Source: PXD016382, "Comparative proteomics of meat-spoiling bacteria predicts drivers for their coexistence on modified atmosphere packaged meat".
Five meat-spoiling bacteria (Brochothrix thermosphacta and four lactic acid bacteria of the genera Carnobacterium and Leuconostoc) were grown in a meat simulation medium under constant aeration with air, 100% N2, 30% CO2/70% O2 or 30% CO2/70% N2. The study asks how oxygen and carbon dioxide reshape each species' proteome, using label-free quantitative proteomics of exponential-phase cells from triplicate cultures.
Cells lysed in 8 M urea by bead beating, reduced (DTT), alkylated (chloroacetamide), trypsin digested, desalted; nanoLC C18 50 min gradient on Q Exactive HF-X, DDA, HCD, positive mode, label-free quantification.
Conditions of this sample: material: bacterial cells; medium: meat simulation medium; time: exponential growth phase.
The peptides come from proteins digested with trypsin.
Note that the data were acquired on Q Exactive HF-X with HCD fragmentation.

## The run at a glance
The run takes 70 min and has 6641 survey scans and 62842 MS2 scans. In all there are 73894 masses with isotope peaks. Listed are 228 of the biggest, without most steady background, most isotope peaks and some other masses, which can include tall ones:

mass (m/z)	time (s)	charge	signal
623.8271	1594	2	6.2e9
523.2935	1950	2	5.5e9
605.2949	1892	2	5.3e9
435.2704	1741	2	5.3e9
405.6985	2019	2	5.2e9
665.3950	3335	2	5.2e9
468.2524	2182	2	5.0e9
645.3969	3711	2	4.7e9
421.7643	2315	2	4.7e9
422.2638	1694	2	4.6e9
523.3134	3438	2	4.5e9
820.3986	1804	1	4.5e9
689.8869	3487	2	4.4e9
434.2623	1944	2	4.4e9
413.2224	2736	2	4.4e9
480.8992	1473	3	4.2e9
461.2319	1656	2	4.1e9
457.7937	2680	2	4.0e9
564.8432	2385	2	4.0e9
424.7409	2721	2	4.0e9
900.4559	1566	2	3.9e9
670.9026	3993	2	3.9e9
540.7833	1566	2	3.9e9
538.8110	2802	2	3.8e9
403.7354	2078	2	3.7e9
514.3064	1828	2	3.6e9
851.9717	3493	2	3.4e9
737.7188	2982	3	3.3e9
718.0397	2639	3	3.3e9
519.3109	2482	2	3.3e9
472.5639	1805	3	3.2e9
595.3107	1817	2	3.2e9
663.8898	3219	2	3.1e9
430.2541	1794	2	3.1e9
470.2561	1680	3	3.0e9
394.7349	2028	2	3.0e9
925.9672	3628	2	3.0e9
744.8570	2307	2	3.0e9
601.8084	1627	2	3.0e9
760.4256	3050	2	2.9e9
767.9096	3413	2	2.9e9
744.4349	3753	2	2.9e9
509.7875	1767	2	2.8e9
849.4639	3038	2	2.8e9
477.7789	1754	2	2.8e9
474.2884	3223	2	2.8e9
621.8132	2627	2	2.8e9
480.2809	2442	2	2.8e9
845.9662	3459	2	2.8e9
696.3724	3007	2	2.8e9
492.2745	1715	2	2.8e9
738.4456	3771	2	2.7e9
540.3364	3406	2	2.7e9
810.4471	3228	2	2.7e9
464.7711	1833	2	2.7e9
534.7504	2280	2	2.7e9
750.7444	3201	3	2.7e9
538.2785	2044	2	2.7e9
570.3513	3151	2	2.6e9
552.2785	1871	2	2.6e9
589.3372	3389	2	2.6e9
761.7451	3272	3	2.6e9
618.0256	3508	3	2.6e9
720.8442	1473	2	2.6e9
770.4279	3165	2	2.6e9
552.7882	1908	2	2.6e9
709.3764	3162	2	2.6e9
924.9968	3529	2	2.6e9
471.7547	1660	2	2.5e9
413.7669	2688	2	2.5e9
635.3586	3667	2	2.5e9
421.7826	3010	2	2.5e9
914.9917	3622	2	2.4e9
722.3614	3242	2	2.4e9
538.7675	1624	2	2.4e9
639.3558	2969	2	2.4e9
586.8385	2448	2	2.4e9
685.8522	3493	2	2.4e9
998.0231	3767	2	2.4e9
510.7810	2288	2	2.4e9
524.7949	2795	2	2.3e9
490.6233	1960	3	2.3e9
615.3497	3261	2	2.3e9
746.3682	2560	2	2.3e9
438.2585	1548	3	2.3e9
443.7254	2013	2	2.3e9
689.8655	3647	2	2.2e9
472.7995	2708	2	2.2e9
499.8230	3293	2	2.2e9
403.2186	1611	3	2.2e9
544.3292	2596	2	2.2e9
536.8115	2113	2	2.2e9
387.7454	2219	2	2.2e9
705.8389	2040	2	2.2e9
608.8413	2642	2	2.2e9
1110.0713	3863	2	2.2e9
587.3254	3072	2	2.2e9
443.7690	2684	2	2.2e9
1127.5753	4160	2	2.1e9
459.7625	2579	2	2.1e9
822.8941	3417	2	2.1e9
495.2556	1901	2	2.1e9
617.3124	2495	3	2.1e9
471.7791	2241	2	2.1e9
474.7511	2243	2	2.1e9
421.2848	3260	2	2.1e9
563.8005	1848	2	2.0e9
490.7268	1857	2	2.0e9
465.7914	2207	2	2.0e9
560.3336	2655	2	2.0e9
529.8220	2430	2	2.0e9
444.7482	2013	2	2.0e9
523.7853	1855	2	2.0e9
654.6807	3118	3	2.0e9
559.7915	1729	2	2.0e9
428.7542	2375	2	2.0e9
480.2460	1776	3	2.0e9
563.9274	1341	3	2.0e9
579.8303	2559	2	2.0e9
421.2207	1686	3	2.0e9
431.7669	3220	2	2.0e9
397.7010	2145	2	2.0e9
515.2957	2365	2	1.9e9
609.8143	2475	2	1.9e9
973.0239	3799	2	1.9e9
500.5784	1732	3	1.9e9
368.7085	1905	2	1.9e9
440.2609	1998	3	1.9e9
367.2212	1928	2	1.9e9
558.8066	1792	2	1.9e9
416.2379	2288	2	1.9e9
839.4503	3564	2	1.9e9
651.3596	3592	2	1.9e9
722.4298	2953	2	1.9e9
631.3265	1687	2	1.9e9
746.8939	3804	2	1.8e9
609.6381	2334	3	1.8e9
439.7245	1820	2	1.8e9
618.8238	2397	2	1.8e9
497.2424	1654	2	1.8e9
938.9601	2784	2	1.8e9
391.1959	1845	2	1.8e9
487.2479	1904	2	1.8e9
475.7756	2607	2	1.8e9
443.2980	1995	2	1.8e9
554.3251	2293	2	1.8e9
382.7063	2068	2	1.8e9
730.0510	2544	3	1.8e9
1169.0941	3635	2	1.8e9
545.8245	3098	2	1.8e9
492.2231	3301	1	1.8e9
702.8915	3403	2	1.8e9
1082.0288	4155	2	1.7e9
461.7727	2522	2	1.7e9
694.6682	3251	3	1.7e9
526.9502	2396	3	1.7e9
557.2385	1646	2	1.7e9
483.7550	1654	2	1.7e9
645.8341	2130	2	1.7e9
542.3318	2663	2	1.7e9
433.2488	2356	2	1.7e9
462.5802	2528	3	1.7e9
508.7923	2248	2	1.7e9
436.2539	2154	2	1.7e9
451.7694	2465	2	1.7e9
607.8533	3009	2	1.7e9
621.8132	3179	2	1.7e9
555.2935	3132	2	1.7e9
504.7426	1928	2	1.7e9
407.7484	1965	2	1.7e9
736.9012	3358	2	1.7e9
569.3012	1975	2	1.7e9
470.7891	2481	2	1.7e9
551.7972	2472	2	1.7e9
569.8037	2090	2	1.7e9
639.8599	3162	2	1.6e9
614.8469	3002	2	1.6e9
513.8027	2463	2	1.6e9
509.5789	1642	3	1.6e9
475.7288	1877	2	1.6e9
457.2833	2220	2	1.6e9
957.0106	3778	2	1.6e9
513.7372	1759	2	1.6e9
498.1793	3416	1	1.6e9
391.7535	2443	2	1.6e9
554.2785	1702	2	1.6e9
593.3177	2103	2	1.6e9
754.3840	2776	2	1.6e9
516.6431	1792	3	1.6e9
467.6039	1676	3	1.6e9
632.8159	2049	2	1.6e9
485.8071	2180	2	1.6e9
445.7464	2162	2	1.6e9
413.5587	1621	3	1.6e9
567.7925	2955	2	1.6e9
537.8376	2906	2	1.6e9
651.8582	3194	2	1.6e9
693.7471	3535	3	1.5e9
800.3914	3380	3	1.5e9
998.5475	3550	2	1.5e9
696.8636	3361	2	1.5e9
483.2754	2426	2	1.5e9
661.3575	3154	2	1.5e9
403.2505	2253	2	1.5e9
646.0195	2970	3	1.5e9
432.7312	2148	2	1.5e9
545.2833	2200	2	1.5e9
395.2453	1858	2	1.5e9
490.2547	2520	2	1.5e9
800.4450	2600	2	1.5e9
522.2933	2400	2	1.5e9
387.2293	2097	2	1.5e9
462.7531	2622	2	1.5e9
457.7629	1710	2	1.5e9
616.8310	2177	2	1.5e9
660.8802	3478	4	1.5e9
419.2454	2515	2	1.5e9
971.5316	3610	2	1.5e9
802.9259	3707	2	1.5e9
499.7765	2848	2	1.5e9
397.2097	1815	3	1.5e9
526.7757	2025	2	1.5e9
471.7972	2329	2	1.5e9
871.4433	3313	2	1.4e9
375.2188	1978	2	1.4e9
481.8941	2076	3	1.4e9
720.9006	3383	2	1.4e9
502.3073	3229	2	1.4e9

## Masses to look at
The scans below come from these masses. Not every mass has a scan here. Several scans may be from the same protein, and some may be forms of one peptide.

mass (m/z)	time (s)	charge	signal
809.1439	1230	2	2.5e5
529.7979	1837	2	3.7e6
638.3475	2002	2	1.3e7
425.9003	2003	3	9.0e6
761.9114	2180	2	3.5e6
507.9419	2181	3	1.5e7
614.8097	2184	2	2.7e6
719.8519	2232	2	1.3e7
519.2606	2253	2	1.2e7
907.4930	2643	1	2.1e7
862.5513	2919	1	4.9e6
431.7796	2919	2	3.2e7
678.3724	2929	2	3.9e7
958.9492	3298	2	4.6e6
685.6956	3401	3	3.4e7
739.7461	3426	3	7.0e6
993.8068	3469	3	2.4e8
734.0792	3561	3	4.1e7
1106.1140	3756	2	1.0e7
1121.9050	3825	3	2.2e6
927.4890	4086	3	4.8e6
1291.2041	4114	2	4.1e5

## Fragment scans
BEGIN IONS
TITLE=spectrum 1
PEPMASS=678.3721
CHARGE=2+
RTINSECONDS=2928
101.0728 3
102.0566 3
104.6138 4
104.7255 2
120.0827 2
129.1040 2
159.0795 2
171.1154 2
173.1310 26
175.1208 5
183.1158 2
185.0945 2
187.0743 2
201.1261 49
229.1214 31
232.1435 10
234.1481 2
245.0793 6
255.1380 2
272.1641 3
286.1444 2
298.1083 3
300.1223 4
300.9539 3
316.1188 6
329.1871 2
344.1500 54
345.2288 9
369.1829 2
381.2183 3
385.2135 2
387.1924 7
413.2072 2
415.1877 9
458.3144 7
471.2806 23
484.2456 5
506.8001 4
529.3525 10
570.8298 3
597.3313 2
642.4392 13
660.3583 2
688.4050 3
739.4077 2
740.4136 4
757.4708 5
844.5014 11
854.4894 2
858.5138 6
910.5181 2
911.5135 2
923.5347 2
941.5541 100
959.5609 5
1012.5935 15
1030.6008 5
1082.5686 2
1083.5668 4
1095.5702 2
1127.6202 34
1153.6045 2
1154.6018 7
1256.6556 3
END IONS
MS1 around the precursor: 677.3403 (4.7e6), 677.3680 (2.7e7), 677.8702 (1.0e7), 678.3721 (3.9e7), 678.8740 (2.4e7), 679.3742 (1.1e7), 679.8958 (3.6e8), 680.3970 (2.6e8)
Explained peaks: 175.12 (y1 +R) | 232.14 (y2 +G) | 345.23 (y3 +I) | 458.31 (y4 +I) | 529.35 (y5 +A) | 642.44 (y6 +L) | 757.47 (y7 +D) | 844.50 (y8 +S) | 941.55 (y9 +P) | 471.28 (y9²⁺) | 1012.59 (y10 +A) | 506.80 (y10²⁺) | 1127.62 (y11 +D) | 1256.66 (y12 +E) | 229.12 (b2 +VE) | 344.15 (b3 +D) | 415.19 (b4 +A) | 923.53 (y9-H2O) | 201.13 (a2) | 387.19 (a4) | 159.08 (DA-CO internal) | 171.12 (IG internal) | 185.09 (PS internal) | 187.07 (DA internal) | 245.08 (ED internal) | 298.11 (EDA-H2O internal) | 300.12 (PSD internal) | 316.12 (EDA internal) | 413.21 (PSDL internal) | 484.25 (PSDLA internal) | 597.33 (PSDLAI internal) | 102.06 (immonium E)
Peptide call: VEDAPSDLAIIGR (prob. 99%)
Probably co-isolated: SIAGDGLSTAVFSK/2 at m/z 676.87, with 234.15 (y2) | 272.16 (b3) | 329.19 (b4) | 381.22 (y3) | 739.41 (y7)

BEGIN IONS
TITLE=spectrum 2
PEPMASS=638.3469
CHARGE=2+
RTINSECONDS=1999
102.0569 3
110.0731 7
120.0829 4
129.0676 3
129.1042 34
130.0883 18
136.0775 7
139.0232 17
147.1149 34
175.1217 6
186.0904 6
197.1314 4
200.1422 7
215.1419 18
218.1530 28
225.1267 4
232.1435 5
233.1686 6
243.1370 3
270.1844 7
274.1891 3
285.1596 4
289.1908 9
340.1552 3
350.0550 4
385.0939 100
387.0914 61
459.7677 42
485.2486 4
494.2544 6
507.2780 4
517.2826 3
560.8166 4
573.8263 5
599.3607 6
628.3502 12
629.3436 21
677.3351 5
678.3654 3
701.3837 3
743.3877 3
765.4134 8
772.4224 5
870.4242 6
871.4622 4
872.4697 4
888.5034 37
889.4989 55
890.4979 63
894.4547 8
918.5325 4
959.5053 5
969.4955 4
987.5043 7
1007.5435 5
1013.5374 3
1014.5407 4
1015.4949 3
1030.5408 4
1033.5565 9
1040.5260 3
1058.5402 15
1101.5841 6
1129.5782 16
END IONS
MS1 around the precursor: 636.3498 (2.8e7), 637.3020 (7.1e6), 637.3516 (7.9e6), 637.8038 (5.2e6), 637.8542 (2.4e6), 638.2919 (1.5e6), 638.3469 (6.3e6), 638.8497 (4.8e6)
Explained peaks: 147.11 (y1 +K) | 218.15 (y2 +A) | 289.19 (y3 +A) | 599.36 (y6 +PNV) | 918.53 (y8 +YR) | 459.77 (y8²⁺) | 1033.56 (y9 +D) | 517.28 (y9²⁺) | 573.83 (y10²⁺ +L) | 243.14 (b2 +EL) | 677.34 (b5 +DYR) | 987.50 (b8 +PNV) | 494.25 (b8²⁺) | 1058.54 (b9 +A) | 1129.58 (b10 +A) | 129.10 (y1-H2O) | 130.09 (y1-NH3) | 200.14 (y2-H2O) | 225.13 (b2-H2O) | 340.16 (b3-H2O) | 870.42 (b7-H2O) | 969.50 (b8-H2O) | 485.25 (b8-H2O²⁺) | 1040.53 (b9-H2O) | 102.06 (a1) | 215.14 (a2) | 959.51 (a8) | 1030.54 (a9) | 1101.58 (a10) | 629.34 (precursor-H2O²⁺) | 285.16 (NVA internal) | 136.08 (immonium Y)
Peptide call: ELDYRPNVAAK (prob. 99%)

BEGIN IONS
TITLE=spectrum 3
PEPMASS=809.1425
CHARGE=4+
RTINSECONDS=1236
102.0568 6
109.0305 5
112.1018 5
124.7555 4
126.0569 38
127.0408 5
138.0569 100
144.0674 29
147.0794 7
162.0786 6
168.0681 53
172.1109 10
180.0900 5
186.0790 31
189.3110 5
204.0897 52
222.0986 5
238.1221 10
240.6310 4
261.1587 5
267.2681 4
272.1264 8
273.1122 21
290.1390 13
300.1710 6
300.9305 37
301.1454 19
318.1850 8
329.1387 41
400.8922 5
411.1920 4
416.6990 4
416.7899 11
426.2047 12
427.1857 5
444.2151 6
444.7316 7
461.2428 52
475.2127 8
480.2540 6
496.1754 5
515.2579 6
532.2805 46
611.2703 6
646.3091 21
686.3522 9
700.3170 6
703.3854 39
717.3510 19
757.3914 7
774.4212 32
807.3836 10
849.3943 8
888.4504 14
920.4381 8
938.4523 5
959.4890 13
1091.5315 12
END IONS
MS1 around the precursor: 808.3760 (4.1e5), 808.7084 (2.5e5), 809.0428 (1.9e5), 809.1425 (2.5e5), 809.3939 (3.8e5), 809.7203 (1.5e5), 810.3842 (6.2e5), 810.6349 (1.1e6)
Explained peaks: no assignments
Peptide call: unassigned

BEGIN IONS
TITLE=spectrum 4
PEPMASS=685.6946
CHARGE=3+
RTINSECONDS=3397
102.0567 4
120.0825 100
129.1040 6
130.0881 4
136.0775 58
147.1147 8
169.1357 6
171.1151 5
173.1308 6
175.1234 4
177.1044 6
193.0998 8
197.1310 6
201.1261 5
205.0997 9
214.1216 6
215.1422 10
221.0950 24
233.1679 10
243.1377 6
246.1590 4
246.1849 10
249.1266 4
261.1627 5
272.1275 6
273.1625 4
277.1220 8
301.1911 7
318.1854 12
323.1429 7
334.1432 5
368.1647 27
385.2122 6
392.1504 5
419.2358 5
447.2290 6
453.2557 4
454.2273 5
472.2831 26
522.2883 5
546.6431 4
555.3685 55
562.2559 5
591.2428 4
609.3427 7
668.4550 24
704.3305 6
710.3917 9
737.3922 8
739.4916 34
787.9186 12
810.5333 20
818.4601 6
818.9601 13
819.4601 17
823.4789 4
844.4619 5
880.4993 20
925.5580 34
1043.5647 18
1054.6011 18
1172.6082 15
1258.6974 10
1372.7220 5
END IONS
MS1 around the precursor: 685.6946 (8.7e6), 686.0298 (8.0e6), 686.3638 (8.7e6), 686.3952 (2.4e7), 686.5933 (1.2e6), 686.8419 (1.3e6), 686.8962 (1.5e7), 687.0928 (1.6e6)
Explained peaks: 147.11 (y1 +K) | 246.18 (y2 +V) | 472.28 (y4 +PE) | 609.34 (y5 +H) | 710.39 (y6 +T) | 823.48 (y7 +L) | 880.50 (y8 +G) | 1043.56 (y9 +Y) | 522.29 (y9²⁺) | 1172.61 (y10 +E) | 1372.72 (y12 +SI) | 737.39 (y13²⁺ +T) | 787.92 (y14²⁺ +T) | 844.46 (y15²⁺ +L) | 221.10 (b2 +YG) | 368.16 (b3 +F) | 129.10 (y1-H2O) | 130.09 (y1-NH3) | 193.10 (a2) | 173.13 (SI-CO internal) | 177.10 (GF-CO internal) | 197.13 (LT-H2O internal) | 201.13 (SI internal) | 205.10 (GF internal) | 215.14 (LT internal) | 233.17 (FL-CO internal) | 243.14 (IE internal) | 261.16 (FL internal) | 419.24 (GFLT internal) | 102.06 (immonium E) | 120.08 (immonium F) | 136.08 (immonium Y)
Peptide call: YGFLTTSIEYGLTHPEVK (prob. 99%)
Probably co-isolated: IGFEDAALPVIAR/2 at m/z 686.40, with 171.12 (b2) | 246.16 (y2) | 318.19 (b3) | 447.23 (b4) | 555.37 (y5) | 562.26 (b5) | 668.46 (y6) | 704.33 (b7) | 739.49 (y7) | 810.53 (y8) | 925.56 (y9) | 1054.60 (y10) | 1258.70 (y12)

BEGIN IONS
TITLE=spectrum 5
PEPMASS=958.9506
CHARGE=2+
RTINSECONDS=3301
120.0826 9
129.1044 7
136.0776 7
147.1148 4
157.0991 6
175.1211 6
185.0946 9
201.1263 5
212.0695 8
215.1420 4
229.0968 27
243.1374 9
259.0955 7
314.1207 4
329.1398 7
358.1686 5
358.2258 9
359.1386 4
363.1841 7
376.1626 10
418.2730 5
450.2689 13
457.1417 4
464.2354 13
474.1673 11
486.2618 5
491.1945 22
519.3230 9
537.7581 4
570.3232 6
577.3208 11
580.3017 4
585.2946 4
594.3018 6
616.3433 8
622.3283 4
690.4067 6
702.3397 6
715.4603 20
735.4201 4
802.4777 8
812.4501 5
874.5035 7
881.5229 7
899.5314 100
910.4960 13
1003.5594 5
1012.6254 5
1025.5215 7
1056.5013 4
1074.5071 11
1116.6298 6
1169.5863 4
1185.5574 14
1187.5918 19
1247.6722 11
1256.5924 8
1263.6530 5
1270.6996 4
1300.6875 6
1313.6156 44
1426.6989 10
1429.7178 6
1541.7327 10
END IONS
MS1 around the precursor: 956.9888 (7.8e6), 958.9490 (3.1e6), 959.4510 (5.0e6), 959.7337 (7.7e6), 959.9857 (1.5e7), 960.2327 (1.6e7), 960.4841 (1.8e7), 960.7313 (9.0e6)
Explained peaks: 175.12 (y1 +R) | 363.18 (y3 +GM) | 464.24 (y4 +T) | 577.32 (y5 +I) | 690.41 (y6 +I) | 910.50 (y8 +GY) | 1025.52 (y9 +D) | 1185.56 (y10 +C[+57.0215]) | 1256.59 (y11 +A) | 1313.62 (y12 +G) | 1426.70 (y13 +I) | 1541.73 (y14 +D) | 229.10 (b2 +NN) | 376.16 (b3 +F) | 491.19 (b4 +D) | 212.07 (b2-NH3) | 359.14 (b3-NH3) | 474.17 (b4-NH3) | 120.08 (immonium F) | 136.08 (immonium Y)
Peptide call: NNFDIGAC[+57.0215]DGYIITGMR (prob. 99%)

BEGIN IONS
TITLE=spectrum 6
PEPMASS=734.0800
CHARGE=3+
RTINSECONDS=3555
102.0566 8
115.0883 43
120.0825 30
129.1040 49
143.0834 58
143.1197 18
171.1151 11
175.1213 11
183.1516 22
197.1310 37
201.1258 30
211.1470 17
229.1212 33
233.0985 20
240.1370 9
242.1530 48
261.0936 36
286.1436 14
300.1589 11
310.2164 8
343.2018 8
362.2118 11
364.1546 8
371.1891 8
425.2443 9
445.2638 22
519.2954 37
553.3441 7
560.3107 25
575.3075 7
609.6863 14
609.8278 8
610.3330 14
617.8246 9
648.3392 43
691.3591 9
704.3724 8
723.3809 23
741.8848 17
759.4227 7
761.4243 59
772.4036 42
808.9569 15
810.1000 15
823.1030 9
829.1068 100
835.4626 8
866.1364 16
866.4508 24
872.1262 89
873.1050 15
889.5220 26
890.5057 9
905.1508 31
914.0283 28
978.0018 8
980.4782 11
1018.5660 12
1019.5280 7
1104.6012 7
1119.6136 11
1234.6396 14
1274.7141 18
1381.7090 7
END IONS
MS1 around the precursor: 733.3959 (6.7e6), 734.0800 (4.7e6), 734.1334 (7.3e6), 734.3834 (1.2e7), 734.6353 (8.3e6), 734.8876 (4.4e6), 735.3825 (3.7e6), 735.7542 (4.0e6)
Explained peaks: 575.31 (y5) | 835.46 (y7 +FI) | 1274.71 (y11) | 759.42 (y13²⁺ +DK) | 808.96 (y14²⁺ +V) | 914.03 (y16²⁺ +PI) | 609.69 (y16³⁺) | 261.09 (b2 +EM) | 129.10 (y1-H2O) | 201.13 (y2-NH3) | 102.06 (a1) | 233.10 (a2) | 120.08 (immonium F)
Peptide call: EMLPIVDKPTIQFIVEEAK (prob. 90%)

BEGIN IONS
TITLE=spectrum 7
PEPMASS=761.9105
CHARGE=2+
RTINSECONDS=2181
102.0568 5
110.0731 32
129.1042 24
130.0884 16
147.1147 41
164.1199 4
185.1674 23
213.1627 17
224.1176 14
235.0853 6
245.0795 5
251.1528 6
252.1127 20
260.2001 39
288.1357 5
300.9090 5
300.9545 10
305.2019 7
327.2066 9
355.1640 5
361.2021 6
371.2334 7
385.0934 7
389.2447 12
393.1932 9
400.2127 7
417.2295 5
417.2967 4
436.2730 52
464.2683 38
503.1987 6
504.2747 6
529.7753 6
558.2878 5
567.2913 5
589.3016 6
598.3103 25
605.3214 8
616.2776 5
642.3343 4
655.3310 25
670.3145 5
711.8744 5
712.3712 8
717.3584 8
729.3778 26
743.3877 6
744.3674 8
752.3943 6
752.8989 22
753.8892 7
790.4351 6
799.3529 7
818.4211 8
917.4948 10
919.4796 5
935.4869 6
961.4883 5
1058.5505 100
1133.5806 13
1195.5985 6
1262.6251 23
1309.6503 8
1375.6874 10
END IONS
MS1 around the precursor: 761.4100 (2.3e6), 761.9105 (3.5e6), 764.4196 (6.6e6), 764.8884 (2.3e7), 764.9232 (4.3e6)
Explained peaks: 147.11 (y1 +K) | 260.20 (y2 +L) | 389.24 (y3 +E) | 504.27 (y4 +D) | 605.32 (y5 +T) | 961.49 (y8 +EQV) | 1058.55 (y9 +P) | 529.78 (y9²⁺) | 1195.60 (y10 +H) | 598.31 (y10²⁺) | 1309.65 (y11 +N) | 655.33 (y11²⁺) | 711.87 (y12²⁺ +I) | 213.16 (b2 +VI) | 327.21 (b3 +N) | 464.27 (b4 +H) | 818.42 (b7 +PEQ) | 917.49 (b8 +V) | 1133.58 (b10 +TD) | 567.29 (b10²⁺) | 1262.63 (b11 +E) | 1375.69 (b12 +L) | 129.10 (y1-H2O) | 130.09 (y1-NH3) | 371.23 (y3-H2O) | 589.30 (y10-H2O²⁺) | 558.29 (b10-H2O²⁺) | 185.17 (a2) | 436.27 (a4) | 790.44 (a7) | 752.39 (precursor-H2O²⁺) | 752.90 (precursor-NH3²⁺) | 224.12 (NH-CO internal) | 245.08 (DE internal) | 252.11 (NH internal) | 355.16 (PEQ internal) | 670.31 (PEQVTD internal) | 102.06 (immonium E) | 110.07 (immonium H) | 712.37 (y12²⁺ 13C)
Peptide call: VINHPEQVTDELK via the M+1 peak (prob. 99%)

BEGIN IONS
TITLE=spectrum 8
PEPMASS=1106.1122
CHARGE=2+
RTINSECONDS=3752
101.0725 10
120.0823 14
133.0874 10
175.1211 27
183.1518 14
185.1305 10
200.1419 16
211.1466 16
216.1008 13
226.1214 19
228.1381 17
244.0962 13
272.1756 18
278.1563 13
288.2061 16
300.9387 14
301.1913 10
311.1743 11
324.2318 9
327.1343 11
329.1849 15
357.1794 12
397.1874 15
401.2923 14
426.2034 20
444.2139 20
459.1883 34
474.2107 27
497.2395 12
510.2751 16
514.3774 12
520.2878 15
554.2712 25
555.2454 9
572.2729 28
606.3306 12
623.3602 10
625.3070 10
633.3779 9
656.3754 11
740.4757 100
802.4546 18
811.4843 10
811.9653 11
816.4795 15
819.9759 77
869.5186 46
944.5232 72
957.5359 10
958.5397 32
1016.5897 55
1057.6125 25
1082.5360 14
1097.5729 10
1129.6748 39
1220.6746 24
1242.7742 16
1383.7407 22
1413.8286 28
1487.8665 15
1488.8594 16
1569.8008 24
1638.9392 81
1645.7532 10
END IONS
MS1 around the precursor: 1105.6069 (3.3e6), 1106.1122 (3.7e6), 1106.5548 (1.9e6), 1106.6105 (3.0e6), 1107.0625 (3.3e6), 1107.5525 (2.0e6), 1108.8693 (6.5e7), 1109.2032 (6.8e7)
Explained peaks: 175.12 (y1 +R) | 288.21 (y2 +I) | 401.29 (y3 +I) | 514.38 (y4 +L) | 740.48 (y6 +PE) | 869.52 (y7 +E) | 1016.59 (y8 +F) | 1129.67 (y9 +L) | 1413.83 (y12 +GNL) | 1638.94 (y14 +PQ) | 819.98 (y14²⁺) | 357.18 (b3 +IDQ) | 444.21 (b4 +S) | 572.27 (b6 +GA) | 426.20 (b4-H2O) | 555.25 (b6-NH3) | 329.18 (a3) | 200.14 (NL-CO internal) | 216.10 (QS internal) | 226.12 (PQ internal) | 228.14 (NL internal) | 244.10 (DQ internal) | 397.19 (PQGN internal) | 510.28 (PQGNL internal) | 623.36 (PQGNLL internal) | 101.07 (immonium Q) | 120.08 (immonium F)
Peptide call: IDQSGAPQGNLLFEPELIIR via the M+1 peak (prob. 99%)

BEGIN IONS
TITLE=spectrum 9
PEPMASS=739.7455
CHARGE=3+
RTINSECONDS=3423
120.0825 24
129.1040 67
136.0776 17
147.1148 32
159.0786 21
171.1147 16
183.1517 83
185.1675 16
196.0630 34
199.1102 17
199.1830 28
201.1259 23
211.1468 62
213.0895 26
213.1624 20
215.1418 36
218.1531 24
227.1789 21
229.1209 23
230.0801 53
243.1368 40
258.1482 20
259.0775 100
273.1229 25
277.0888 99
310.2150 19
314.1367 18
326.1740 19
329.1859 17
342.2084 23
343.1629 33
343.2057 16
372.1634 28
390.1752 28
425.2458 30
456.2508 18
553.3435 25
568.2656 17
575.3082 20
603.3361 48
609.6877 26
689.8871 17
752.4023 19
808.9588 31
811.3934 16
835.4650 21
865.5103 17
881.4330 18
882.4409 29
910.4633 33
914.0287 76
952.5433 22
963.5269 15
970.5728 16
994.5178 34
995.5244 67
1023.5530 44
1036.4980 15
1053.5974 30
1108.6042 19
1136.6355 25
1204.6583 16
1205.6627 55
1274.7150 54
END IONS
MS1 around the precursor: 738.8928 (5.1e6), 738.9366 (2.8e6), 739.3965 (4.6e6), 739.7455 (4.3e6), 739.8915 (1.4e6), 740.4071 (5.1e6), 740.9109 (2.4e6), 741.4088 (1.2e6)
Explained peaks: 147.11 (y1 +K) | 218.15 (y2 +A) | 575.31 (y5 +VEE) | 835.47 (y7 +FI) | 963.53 (y8 +Q) | 1274.72 (y11 +PTI) | 808.96 (y14²⁺ +VDK) | 914.03 (y16²⁺ +PI) | 609.69 (y16³⁺) | 970.57 (y17²⁺ +L) | 277.09 (b2 +EM[+15.9949]) | 390.18 (b3 +L) | 129.10 (y1-H2O) | 201.13 (y2-NH3) | 329.19 (y3-H2O) | 213.09 (b2-CH4SO) | 259.08 (b2-H2O) | 326.17 (b3-CH4SO) | 372.16 (b3-H2O) | 310.22 (PIV internal) | 342.21 (IVE internal) | 425.25 (PIVD internal) | 553.34 (PIVDK internal) | 120.08 (immonium F)
Peptide call: EM[+15.9949]LPIVDKPTIQFIVEEAK via the M+1 peak (prob. 99%)

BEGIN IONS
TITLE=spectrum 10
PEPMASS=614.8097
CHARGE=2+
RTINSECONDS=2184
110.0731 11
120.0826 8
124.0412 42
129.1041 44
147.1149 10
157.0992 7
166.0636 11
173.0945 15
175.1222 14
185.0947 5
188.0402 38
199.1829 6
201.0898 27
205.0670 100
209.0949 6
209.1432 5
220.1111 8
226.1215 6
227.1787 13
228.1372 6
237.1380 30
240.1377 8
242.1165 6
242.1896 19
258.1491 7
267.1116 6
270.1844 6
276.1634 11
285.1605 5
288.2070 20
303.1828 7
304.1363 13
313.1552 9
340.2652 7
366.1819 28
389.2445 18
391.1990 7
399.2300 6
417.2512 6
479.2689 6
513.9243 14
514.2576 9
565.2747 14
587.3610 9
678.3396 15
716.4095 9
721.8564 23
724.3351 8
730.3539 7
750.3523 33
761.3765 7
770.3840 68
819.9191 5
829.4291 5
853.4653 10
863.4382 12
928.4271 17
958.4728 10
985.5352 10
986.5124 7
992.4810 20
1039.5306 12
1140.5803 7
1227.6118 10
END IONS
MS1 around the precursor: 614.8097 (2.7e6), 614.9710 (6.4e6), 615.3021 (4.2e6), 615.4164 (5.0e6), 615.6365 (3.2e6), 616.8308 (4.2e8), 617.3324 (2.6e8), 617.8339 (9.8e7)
Explained peaks: 175.12 (y1 +R) | 391.20 (y3 +SE) | 750.35 (y6 +PFD) | 863.44 (y7 +I) | 992.48 (y8 +E) | 565.27 (y9²⁺ +H) | 237.14 (b2 +VH) | 366.18 (b3 +E) | 479.27 (b4 +I) | 209.14 (a2) | 110.07 (immonium H) | 120.08 (immonium F)
Peptide call: VHEIPFDSER (prob. 99%)
Probably co-isolated: GM[+15.9949]VPSGASTGEHEAVELR/3 at m/z 614.97, with 205.07 (b2) | 288.21 (y2) | 304.14 (b3) | 417.25 (y3) | 587.36 (y5) | 853.47 (y7) | 1039.53 (y9) | 1140.58 (y10) | 1227.61 (y11)

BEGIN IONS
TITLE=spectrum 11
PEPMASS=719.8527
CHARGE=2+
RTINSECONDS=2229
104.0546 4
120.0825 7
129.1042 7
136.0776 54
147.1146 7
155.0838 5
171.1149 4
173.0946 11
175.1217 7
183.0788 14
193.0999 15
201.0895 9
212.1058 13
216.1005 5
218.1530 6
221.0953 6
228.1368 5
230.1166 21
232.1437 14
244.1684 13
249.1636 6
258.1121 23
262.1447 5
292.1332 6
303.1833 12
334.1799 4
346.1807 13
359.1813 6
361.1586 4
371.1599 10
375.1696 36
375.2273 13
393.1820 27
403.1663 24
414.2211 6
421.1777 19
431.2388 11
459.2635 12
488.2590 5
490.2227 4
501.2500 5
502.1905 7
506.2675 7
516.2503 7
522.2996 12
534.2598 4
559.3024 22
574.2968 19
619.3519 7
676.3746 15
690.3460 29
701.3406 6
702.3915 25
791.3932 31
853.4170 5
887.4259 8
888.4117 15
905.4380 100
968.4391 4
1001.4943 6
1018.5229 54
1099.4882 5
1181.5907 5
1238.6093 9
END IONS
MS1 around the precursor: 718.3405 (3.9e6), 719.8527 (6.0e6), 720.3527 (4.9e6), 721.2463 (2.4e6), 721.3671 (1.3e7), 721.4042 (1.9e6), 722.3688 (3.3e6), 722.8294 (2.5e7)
Explained peaks: 175.12 (y1 +R) | 232.14 (y2 +G) | 303.18 (y3 +A) | 431.24 (y4 +Q) | 559.30 (y5 +Q) | 690.35 (y6 +M) | 791.39 (y7 +T) | 905.44 (y8 +N) | 1018.52 (y9 +I) | 1181.59 (y10 +Y) | 1238.61 (y11 +G) | 201.09 (b2 +EA) | 258.11 (b3 +G) | 421.18 (b4 +Y) | 534.26 (b5 +I) | 887.43 (y8-H2O) | 888.41 (y8-NH3) | 1001.49 (y9-NH3) | 501.25 (y9-NH3²⁺) | 183.08 (b2-H2O) | 403.17 (b4-H2O) | 516.25 (b5-H2O) | 173.09 (a2) | 230.12 (a3) | 393.18 (a4) | 506.27 (a5) | 193.10 (GY-CO internal) | 216.10 (NT internal) | 221.10 (GY internal) | 228.14 (IN internal) | 292.13 (AGY internal) | 334.18 (GYI internal) | 361.16 (TMQ internal) | 104.05 (immonium M) | 136.08 (immonium Y)
Peptide call: EAGYINTMQQAGR (prob. 99%)

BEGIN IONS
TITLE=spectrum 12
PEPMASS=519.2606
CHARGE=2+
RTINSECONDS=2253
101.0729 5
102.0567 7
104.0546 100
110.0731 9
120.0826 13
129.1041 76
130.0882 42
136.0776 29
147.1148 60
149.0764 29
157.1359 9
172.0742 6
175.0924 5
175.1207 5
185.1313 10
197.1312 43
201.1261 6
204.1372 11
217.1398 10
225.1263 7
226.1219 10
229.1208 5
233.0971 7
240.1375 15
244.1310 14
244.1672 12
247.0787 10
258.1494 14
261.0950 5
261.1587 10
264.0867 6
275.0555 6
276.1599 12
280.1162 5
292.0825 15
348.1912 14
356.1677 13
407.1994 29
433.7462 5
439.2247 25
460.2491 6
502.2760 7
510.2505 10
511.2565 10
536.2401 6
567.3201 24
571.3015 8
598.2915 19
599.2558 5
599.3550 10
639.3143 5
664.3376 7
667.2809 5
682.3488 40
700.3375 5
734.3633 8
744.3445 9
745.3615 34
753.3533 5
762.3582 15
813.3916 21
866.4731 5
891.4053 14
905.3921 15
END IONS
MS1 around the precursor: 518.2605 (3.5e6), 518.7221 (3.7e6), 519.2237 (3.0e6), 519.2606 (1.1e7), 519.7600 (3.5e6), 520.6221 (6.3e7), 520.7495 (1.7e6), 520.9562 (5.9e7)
Explained peaks: 147.11 (y1 +K) | 276.16 (y2 +E) | 439.22 (y3 +Y) | 567.32 (y4 +K) | 682.35 (y5 +D) | 813.39 (y6 +M) | 407.20 (y6²⁺) | 225.13 (b2 +[-17.0265]-QL) | 356.17 (b3 +M) | 762.36 (b6 +DKY) | 891.41 (b7 +E) | 129.10 (y1-H2O) | 130.09 (y1-NH3) | 258.15 (y2-H2O) | 664.34 (y5-H2O) | 744.34 (b6-H2O) | 197.13 (a2) | 734.36 (a6) | 510.25 (precursor-H2O²⁺) | 244.13 (DK internal) | 247.08 (MD internal) | 536.24 (DKYE internal) | 101.07 (immonium Q) | 102.06 (immonium E) | 104.05 (immonium M) | 136.08 (immonium Y)
Peptide call: [-17.0265]-QLMDKYEK (prob. 99%)

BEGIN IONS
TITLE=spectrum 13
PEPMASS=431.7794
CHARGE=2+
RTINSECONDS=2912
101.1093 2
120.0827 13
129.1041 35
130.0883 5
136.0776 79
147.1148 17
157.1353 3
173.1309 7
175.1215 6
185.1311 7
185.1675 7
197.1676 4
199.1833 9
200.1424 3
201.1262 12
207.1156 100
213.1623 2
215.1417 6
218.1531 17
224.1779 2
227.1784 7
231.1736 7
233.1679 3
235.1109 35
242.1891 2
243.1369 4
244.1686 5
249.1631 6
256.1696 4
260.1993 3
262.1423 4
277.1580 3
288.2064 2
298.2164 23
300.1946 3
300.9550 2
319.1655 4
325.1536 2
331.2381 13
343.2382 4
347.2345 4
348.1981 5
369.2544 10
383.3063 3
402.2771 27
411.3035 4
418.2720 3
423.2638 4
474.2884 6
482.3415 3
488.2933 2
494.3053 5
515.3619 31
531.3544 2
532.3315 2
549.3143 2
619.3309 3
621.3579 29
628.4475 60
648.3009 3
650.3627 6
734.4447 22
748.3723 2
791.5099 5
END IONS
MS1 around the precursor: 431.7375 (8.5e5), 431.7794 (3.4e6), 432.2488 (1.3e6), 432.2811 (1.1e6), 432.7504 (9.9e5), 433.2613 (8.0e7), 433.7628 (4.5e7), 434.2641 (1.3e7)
Explained peaks: 147.11 (y1 +K) | 218.15 (y2 +A) | 331.24 (y3 +L) | 402.28 (y4 +A) | 515.36 (y5 +I) | 628.45 (y6 +L) | 791.51 (y7 +Y) | 235.11 (b2 +AY) | 348.20 (b3 +L) | 129.10 (y1-H2O) | 130.09 (y1-NH3) | 200.14 (y2-H2O) | 201.13 (y2-NH3) | 207.12 (a2) | 423.26 (precursor-NH3²⁺) | 157.14 (IA-CO internal) | 185.13 (IA internal) | 199.18 (LI-CO internal) | 227.18 (LI internal) | 249.16 (YL-CO internal) | 256.17 (ALA internal) | 277.16 (YL internal) | 298.22 (LIA internal) | 369.25 (IALA internal) | 411.30 (LIAL internal) | 101.11 (immonium K) | 136.08 (immonium Y)
Peptide call: AYLIALAK (prob. 99%)

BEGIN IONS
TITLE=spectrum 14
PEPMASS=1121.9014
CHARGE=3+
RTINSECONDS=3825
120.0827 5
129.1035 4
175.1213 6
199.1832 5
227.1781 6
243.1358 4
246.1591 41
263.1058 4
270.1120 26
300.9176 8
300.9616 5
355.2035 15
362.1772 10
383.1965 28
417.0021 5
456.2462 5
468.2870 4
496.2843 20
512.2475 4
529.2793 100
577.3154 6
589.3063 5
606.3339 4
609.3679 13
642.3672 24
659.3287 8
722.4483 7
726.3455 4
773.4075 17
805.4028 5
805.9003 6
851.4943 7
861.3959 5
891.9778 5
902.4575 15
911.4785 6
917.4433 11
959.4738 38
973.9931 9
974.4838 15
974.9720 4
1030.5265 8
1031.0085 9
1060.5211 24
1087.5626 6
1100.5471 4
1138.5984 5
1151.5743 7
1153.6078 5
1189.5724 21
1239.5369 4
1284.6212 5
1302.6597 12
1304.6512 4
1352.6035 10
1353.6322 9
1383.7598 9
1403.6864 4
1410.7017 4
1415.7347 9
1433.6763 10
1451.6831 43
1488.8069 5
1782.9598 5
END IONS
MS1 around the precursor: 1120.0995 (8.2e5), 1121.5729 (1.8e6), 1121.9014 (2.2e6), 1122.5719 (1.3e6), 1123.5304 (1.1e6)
Explained peaks: 175.12 (y1 +R) | 246.16 (y2 +A) | 529.28 (y5 +PAD) | 642.37 (y6 +I) | 773.41 (y7 +M) | 902.46 (y8 +E) | 959.47 (y9 +G) | 1060.52 (y10 +T) | 1189.57 (y11 +E) | 1302.66 (y12 +L) | 1415.73 (y13 +L) | 1239.54 (b11) | 1352.60 (b12 +L) | 1451.68 (b13 +V) | 726.35 (b13²⁺) | 917.44 (b17²⁺) | 973.99 (b18²⁺ +I) | 1030.53 (b19²⁺ +L) | 512.25 (y5-NH3) | 1433.68 (b13-H2O) | 199.18 (II-CO internal) | 227.18 (II internal) | 243.14 (EI internal) | 270.11 (PGD internal) | 383.20 (PGDI internal) | 496.28 (PGDII internal) | 609.37 (PGDIIL internal)
Peptide call: EGQTEEIDAHELVPGDIILLETGEMIPADAR via the M+2 peak (prob. 98%)

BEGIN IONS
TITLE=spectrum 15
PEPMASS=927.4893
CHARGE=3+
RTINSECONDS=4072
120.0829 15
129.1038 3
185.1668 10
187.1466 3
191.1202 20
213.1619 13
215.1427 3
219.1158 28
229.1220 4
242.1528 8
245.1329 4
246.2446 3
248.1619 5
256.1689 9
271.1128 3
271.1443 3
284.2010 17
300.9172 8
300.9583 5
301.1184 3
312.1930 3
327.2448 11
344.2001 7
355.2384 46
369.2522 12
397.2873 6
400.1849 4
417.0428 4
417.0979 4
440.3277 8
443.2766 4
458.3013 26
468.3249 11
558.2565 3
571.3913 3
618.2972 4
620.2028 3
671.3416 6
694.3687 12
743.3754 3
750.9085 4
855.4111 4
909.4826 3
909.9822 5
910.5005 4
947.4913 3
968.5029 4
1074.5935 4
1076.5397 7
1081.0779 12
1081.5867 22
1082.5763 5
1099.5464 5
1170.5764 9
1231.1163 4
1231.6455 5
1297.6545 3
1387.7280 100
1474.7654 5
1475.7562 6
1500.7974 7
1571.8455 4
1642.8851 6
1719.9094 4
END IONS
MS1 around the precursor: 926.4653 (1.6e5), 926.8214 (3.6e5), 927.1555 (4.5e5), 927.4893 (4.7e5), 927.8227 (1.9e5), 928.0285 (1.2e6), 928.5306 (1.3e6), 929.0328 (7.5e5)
Explained peaks: 248.16 (y2 +TK) | 458.30 (y4 +PL) | 571.39 (y5 +I) | 1074.59 (y9) | 1474.77 (y13) | 909.48 (y16²⁺ +VML) | 1081.08 (y19²⁺ +PFV) | 1231.12 (y22²⁺ +GNE) | 219.12 (b2 +AF) | 618.30 (b6) | 129.10 (y1-H2O) | 191.12 (a2) | 271.14 (VGN internal) | 301.12 (GNE internal) | 312.19 (PLT internal) | 344.20 (PFV internal) | 400.18 (VGNE internal) | 443.28 (VVML internal) | 120.08 (immonium F) | 909.98 (y16²⁺ 13C) | 1081.59 (y19²⁺ 13C) | 1475.76 (y13 13C)
Peptide call: AFVGNEPFVVMLGDDLMEDKIPLTK via the M+2 peak (prob. 90%)

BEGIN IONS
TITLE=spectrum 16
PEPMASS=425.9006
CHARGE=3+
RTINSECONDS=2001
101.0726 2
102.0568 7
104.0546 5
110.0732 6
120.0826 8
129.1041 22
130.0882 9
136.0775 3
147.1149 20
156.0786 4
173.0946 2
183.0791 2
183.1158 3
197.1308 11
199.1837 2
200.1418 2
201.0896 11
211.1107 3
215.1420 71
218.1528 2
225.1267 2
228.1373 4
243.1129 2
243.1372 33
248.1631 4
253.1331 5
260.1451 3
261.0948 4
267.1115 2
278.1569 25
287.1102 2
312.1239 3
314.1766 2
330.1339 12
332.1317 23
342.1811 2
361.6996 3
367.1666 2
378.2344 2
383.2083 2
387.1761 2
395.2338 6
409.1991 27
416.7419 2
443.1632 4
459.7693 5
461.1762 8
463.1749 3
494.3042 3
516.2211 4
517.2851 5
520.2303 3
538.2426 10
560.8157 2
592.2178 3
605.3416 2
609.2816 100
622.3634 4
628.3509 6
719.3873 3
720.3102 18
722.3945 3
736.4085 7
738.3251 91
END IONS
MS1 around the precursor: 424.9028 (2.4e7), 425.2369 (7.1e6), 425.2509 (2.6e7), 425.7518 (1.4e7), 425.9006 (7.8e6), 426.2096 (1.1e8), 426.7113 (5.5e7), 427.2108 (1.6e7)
The same neutral mass as scan 2, at another charge and at about the same time. Shared peaks include scan 2's b2, y1, y2, y8²⁺ and y9²⁺.
Explained peaks: 147.11 (y1 +K) | 218.15 (y2 +A) | 378.23 (y7²⁺) | 459.77 (y8²⁺ +Y) | 517.29 (y9²⁺ +D) | 243.14 (b2 +EL) | 129.10 (y1-H2O) | 130.09 (y1-NH3) | 200.14 (y2-H2O) | 225.13 (b2-H2O) | 102.06 (a1) | 215.14 (a2) | 136.08 (immonium Y)
Peptide call: ELDYRPNVAAK (prob. 99%)

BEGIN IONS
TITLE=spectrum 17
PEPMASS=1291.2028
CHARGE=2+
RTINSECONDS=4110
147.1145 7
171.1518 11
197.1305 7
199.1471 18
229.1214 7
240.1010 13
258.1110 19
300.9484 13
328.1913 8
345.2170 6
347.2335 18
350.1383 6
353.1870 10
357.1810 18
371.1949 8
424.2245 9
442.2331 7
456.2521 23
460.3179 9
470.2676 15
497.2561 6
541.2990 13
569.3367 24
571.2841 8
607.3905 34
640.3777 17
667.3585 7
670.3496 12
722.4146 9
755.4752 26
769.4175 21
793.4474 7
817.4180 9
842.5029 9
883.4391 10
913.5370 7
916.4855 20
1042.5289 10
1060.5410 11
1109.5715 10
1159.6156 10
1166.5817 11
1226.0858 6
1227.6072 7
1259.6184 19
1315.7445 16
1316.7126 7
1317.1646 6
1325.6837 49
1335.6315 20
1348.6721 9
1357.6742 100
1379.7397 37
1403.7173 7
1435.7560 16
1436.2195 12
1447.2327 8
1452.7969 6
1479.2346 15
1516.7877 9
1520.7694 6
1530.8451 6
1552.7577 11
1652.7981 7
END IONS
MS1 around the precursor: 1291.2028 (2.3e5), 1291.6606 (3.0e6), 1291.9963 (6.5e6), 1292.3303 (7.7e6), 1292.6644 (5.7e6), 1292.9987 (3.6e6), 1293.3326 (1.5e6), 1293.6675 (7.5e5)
Explained peaks: 147.11 (y1 +K) | 347.23 (y3 +TV) | 755.48 (y7) | 842.50 (y8 +S) | 913.54 (y9 +A) | 350.14 (b3 +EYG)
Peptide call: EYGIIGFDGVFLDQIASPPLTTVK via the M+1 peak (prob. 70%)

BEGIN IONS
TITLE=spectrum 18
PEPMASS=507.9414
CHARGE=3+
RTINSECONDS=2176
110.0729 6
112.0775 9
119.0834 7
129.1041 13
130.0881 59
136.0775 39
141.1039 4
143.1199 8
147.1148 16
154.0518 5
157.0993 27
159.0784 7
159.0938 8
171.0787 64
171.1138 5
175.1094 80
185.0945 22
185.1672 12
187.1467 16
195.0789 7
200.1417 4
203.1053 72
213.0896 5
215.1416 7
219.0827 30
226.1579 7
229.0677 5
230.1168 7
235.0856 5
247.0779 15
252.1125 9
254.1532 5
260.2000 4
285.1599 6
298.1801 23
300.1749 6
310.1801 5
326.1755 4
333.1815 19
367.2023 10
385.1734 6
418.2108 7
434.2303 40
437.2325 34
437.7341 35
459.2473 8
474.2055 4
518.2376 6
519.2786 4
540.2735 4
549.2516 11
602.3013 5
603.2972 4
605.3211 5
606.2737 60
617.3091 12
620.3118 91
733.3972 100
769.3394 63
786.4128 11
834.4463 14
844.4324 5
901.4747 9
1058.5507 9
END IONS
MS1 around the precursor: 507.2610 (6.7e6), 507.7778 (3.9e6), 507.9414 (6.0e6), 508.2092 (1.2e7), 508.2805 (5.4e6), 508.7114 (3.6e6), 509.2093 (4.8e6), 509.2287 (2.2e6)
Explained peaks: 147.11 (y1 +K) | 260.20 (y2 +L) | 605.32 (y5 +TDE) | 1058.55 (y9) | 459.25 (b8²⁺) | 129.10 (y1-H2O) | 130.09 (y1-NH3) | 310.18 (b3-NH3) | 185.17 (a2) | 110.07 (immonium H)
Peptide call: VINHPEQVTDELK (prob. 90%)

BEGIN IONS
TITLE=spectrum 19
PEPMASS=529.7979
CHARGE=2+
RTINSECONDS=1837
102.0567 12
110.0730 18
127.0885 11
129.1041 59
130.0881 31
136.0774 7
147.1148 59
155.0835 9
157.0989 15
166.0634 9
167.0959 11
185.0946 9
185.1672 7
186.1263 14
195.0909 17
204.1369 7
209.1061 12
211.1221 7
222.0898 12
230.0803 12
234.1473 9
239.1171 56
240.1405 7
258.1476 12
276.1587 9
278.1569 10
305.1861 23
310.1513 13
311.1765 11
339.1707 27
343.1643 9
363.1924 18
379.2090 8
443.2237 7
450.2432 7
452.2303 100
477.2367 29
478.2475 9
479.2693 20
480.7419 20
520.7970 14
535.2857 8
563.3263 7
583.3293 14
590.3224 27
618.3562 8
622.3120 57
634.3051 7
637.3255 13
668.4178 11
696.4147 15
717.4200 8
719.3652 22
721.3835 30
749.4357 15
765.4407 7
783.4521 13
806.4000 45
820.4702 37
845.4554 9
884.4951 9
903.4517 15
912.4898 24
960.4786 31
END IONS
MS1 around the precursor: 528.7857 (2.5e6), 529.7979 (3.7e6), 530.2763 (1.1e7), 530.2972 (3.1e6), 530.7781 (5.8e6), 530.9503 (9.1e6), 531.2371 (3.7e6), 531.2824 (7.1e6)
Explained peaks: 147.11 (y1 +K) | 278.16 (y2 +M) | 379.21 (y3 +T) | 450.24 (y4 +A) | 563.33 (y5 +I) | 749.44 (y7 +SV) | 820.47 (y8 +A) | 479.27 (y9²⁺ +H) | 239.12 (b2 +TH) | 310.15 (b3 +A) | 129.10 (y1-H2O) | 130.09 (y1-NH3) | 478.25 (b5-H2O) | 211.12 (a2) | 258.15 (ASV internal) | 110.07 (immonium H)
Peptide call: THASVIATMK (prob. 90%)
Probably co-isolated: RLPESISEK/2 at m/z 529.80, with 276.16 (y2) | 363.19 (y3) | 583.33 (b5) | 696.41 (b6) | 912.49 (b8)

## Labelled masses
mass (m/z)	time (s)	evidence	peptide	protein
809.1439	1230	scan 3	unassigned	-
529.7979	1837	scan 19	THASVIATMK	galU
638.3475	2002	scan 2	ELDYRPNVAAK	LacI family DNA-binding transcriptional regulator (A0AAW9JQ64)
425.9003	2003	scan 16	ELDYRPNVAAK	LacI family DNA-binding transcriptional regulator (A0AAW9JQ64)
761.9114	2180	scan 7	VINHPEQVTDELK via the M+1 peak	LacI family DNA-binding transcriptional regulator (A0AAW9JQ64)
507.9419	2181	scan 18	VINHPEQVTDELK	LacI family DNA-binding transcriptional regulator (A0AAW9JQ64)
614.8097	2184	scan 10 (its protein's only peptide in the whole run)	VHEIPFDSER	P-type Ca(2+) transporter (A0AAW9JZU6) (rests on one peptide)
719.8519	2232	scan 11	EAGYINTMQQAGR	LacI family DNA-binding transcriptional regulator (A0AAW9JQ64)
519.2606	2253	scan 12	[-17.0265]-QLMDKYEK	galU
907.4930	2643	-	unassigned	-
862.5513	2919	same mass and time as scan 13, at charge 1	AYLIALAK	galU
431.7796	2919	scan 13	AYLIALAK	galU
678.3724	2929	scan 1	VEDAPSDLAIIGR	galU
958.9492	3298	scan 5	NNFDIGAC[+57.0215]DGYIITGMR	LacI family DNA-binding transcriptional regulator (A0AAW9JQ64)
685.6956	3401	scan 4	YGFLTTSIEYGLTHPEVK	galU
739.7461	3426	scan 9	EM[+15.9949]LPIVDKPTIQFIVEEAK via the M+1 peak	galU
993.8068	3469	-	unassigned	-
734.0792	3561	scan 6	EMLPIVDKPTIQFIVEEAK	galU
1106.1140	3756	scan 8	IDQSGAPQGNLLFEPELIIR via the M+1 peak	LacI family DNA-binding transcriptional regulator (A0AAW9JQ64)
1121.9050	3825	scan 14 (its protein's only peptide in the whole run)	EGQTEEIDAHELVPGDIILLETGEMIPADAR via the M+2 peak	P-type Ca(2+) transporter (A0AAW9JZU6) (rests on one peptide)
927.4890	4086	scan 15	AFVGNEPFVVMLGDDLMEDKIPLTK via the M+2 peak	galU
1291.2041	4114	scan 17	EYGIIGFDGVFLDQIASPPLTTVK via the M+1 peak (uncertain)	LacI family DNA-binding transcriptional regulator (A0AAW9JQ64), if the peptide is right

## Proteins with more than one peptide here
- Scans 1, 4, 6, 9, 12, 13, 15 and 19: 7 peptides of UTP--glucose-1-phosphate uridylyltransferase (galU, A0AAW9JYQ2). These scans cover residues 28-46, 118-160, 194-206, 259-276 and 281-288 of its 291 residues.
- Scans 2, 5, 7, 8, 11, 16 and 18: 5 peptides of LacI family DNA-binding transcriptional regulator (RAK27_08050, A0AAW9JQ64). These scans cover residues 21-33, 42-52, 101-117, 183-195 and 292-311 of its 320 residues. Scan 17 may belong here too.
- Scans 10 and 14: 2 peptides of P-type Ca(2+) transporter (RAK27_10115, A0AAW9JZU6). These scans cover residues 127-157 and 419-428 of its 877 residues.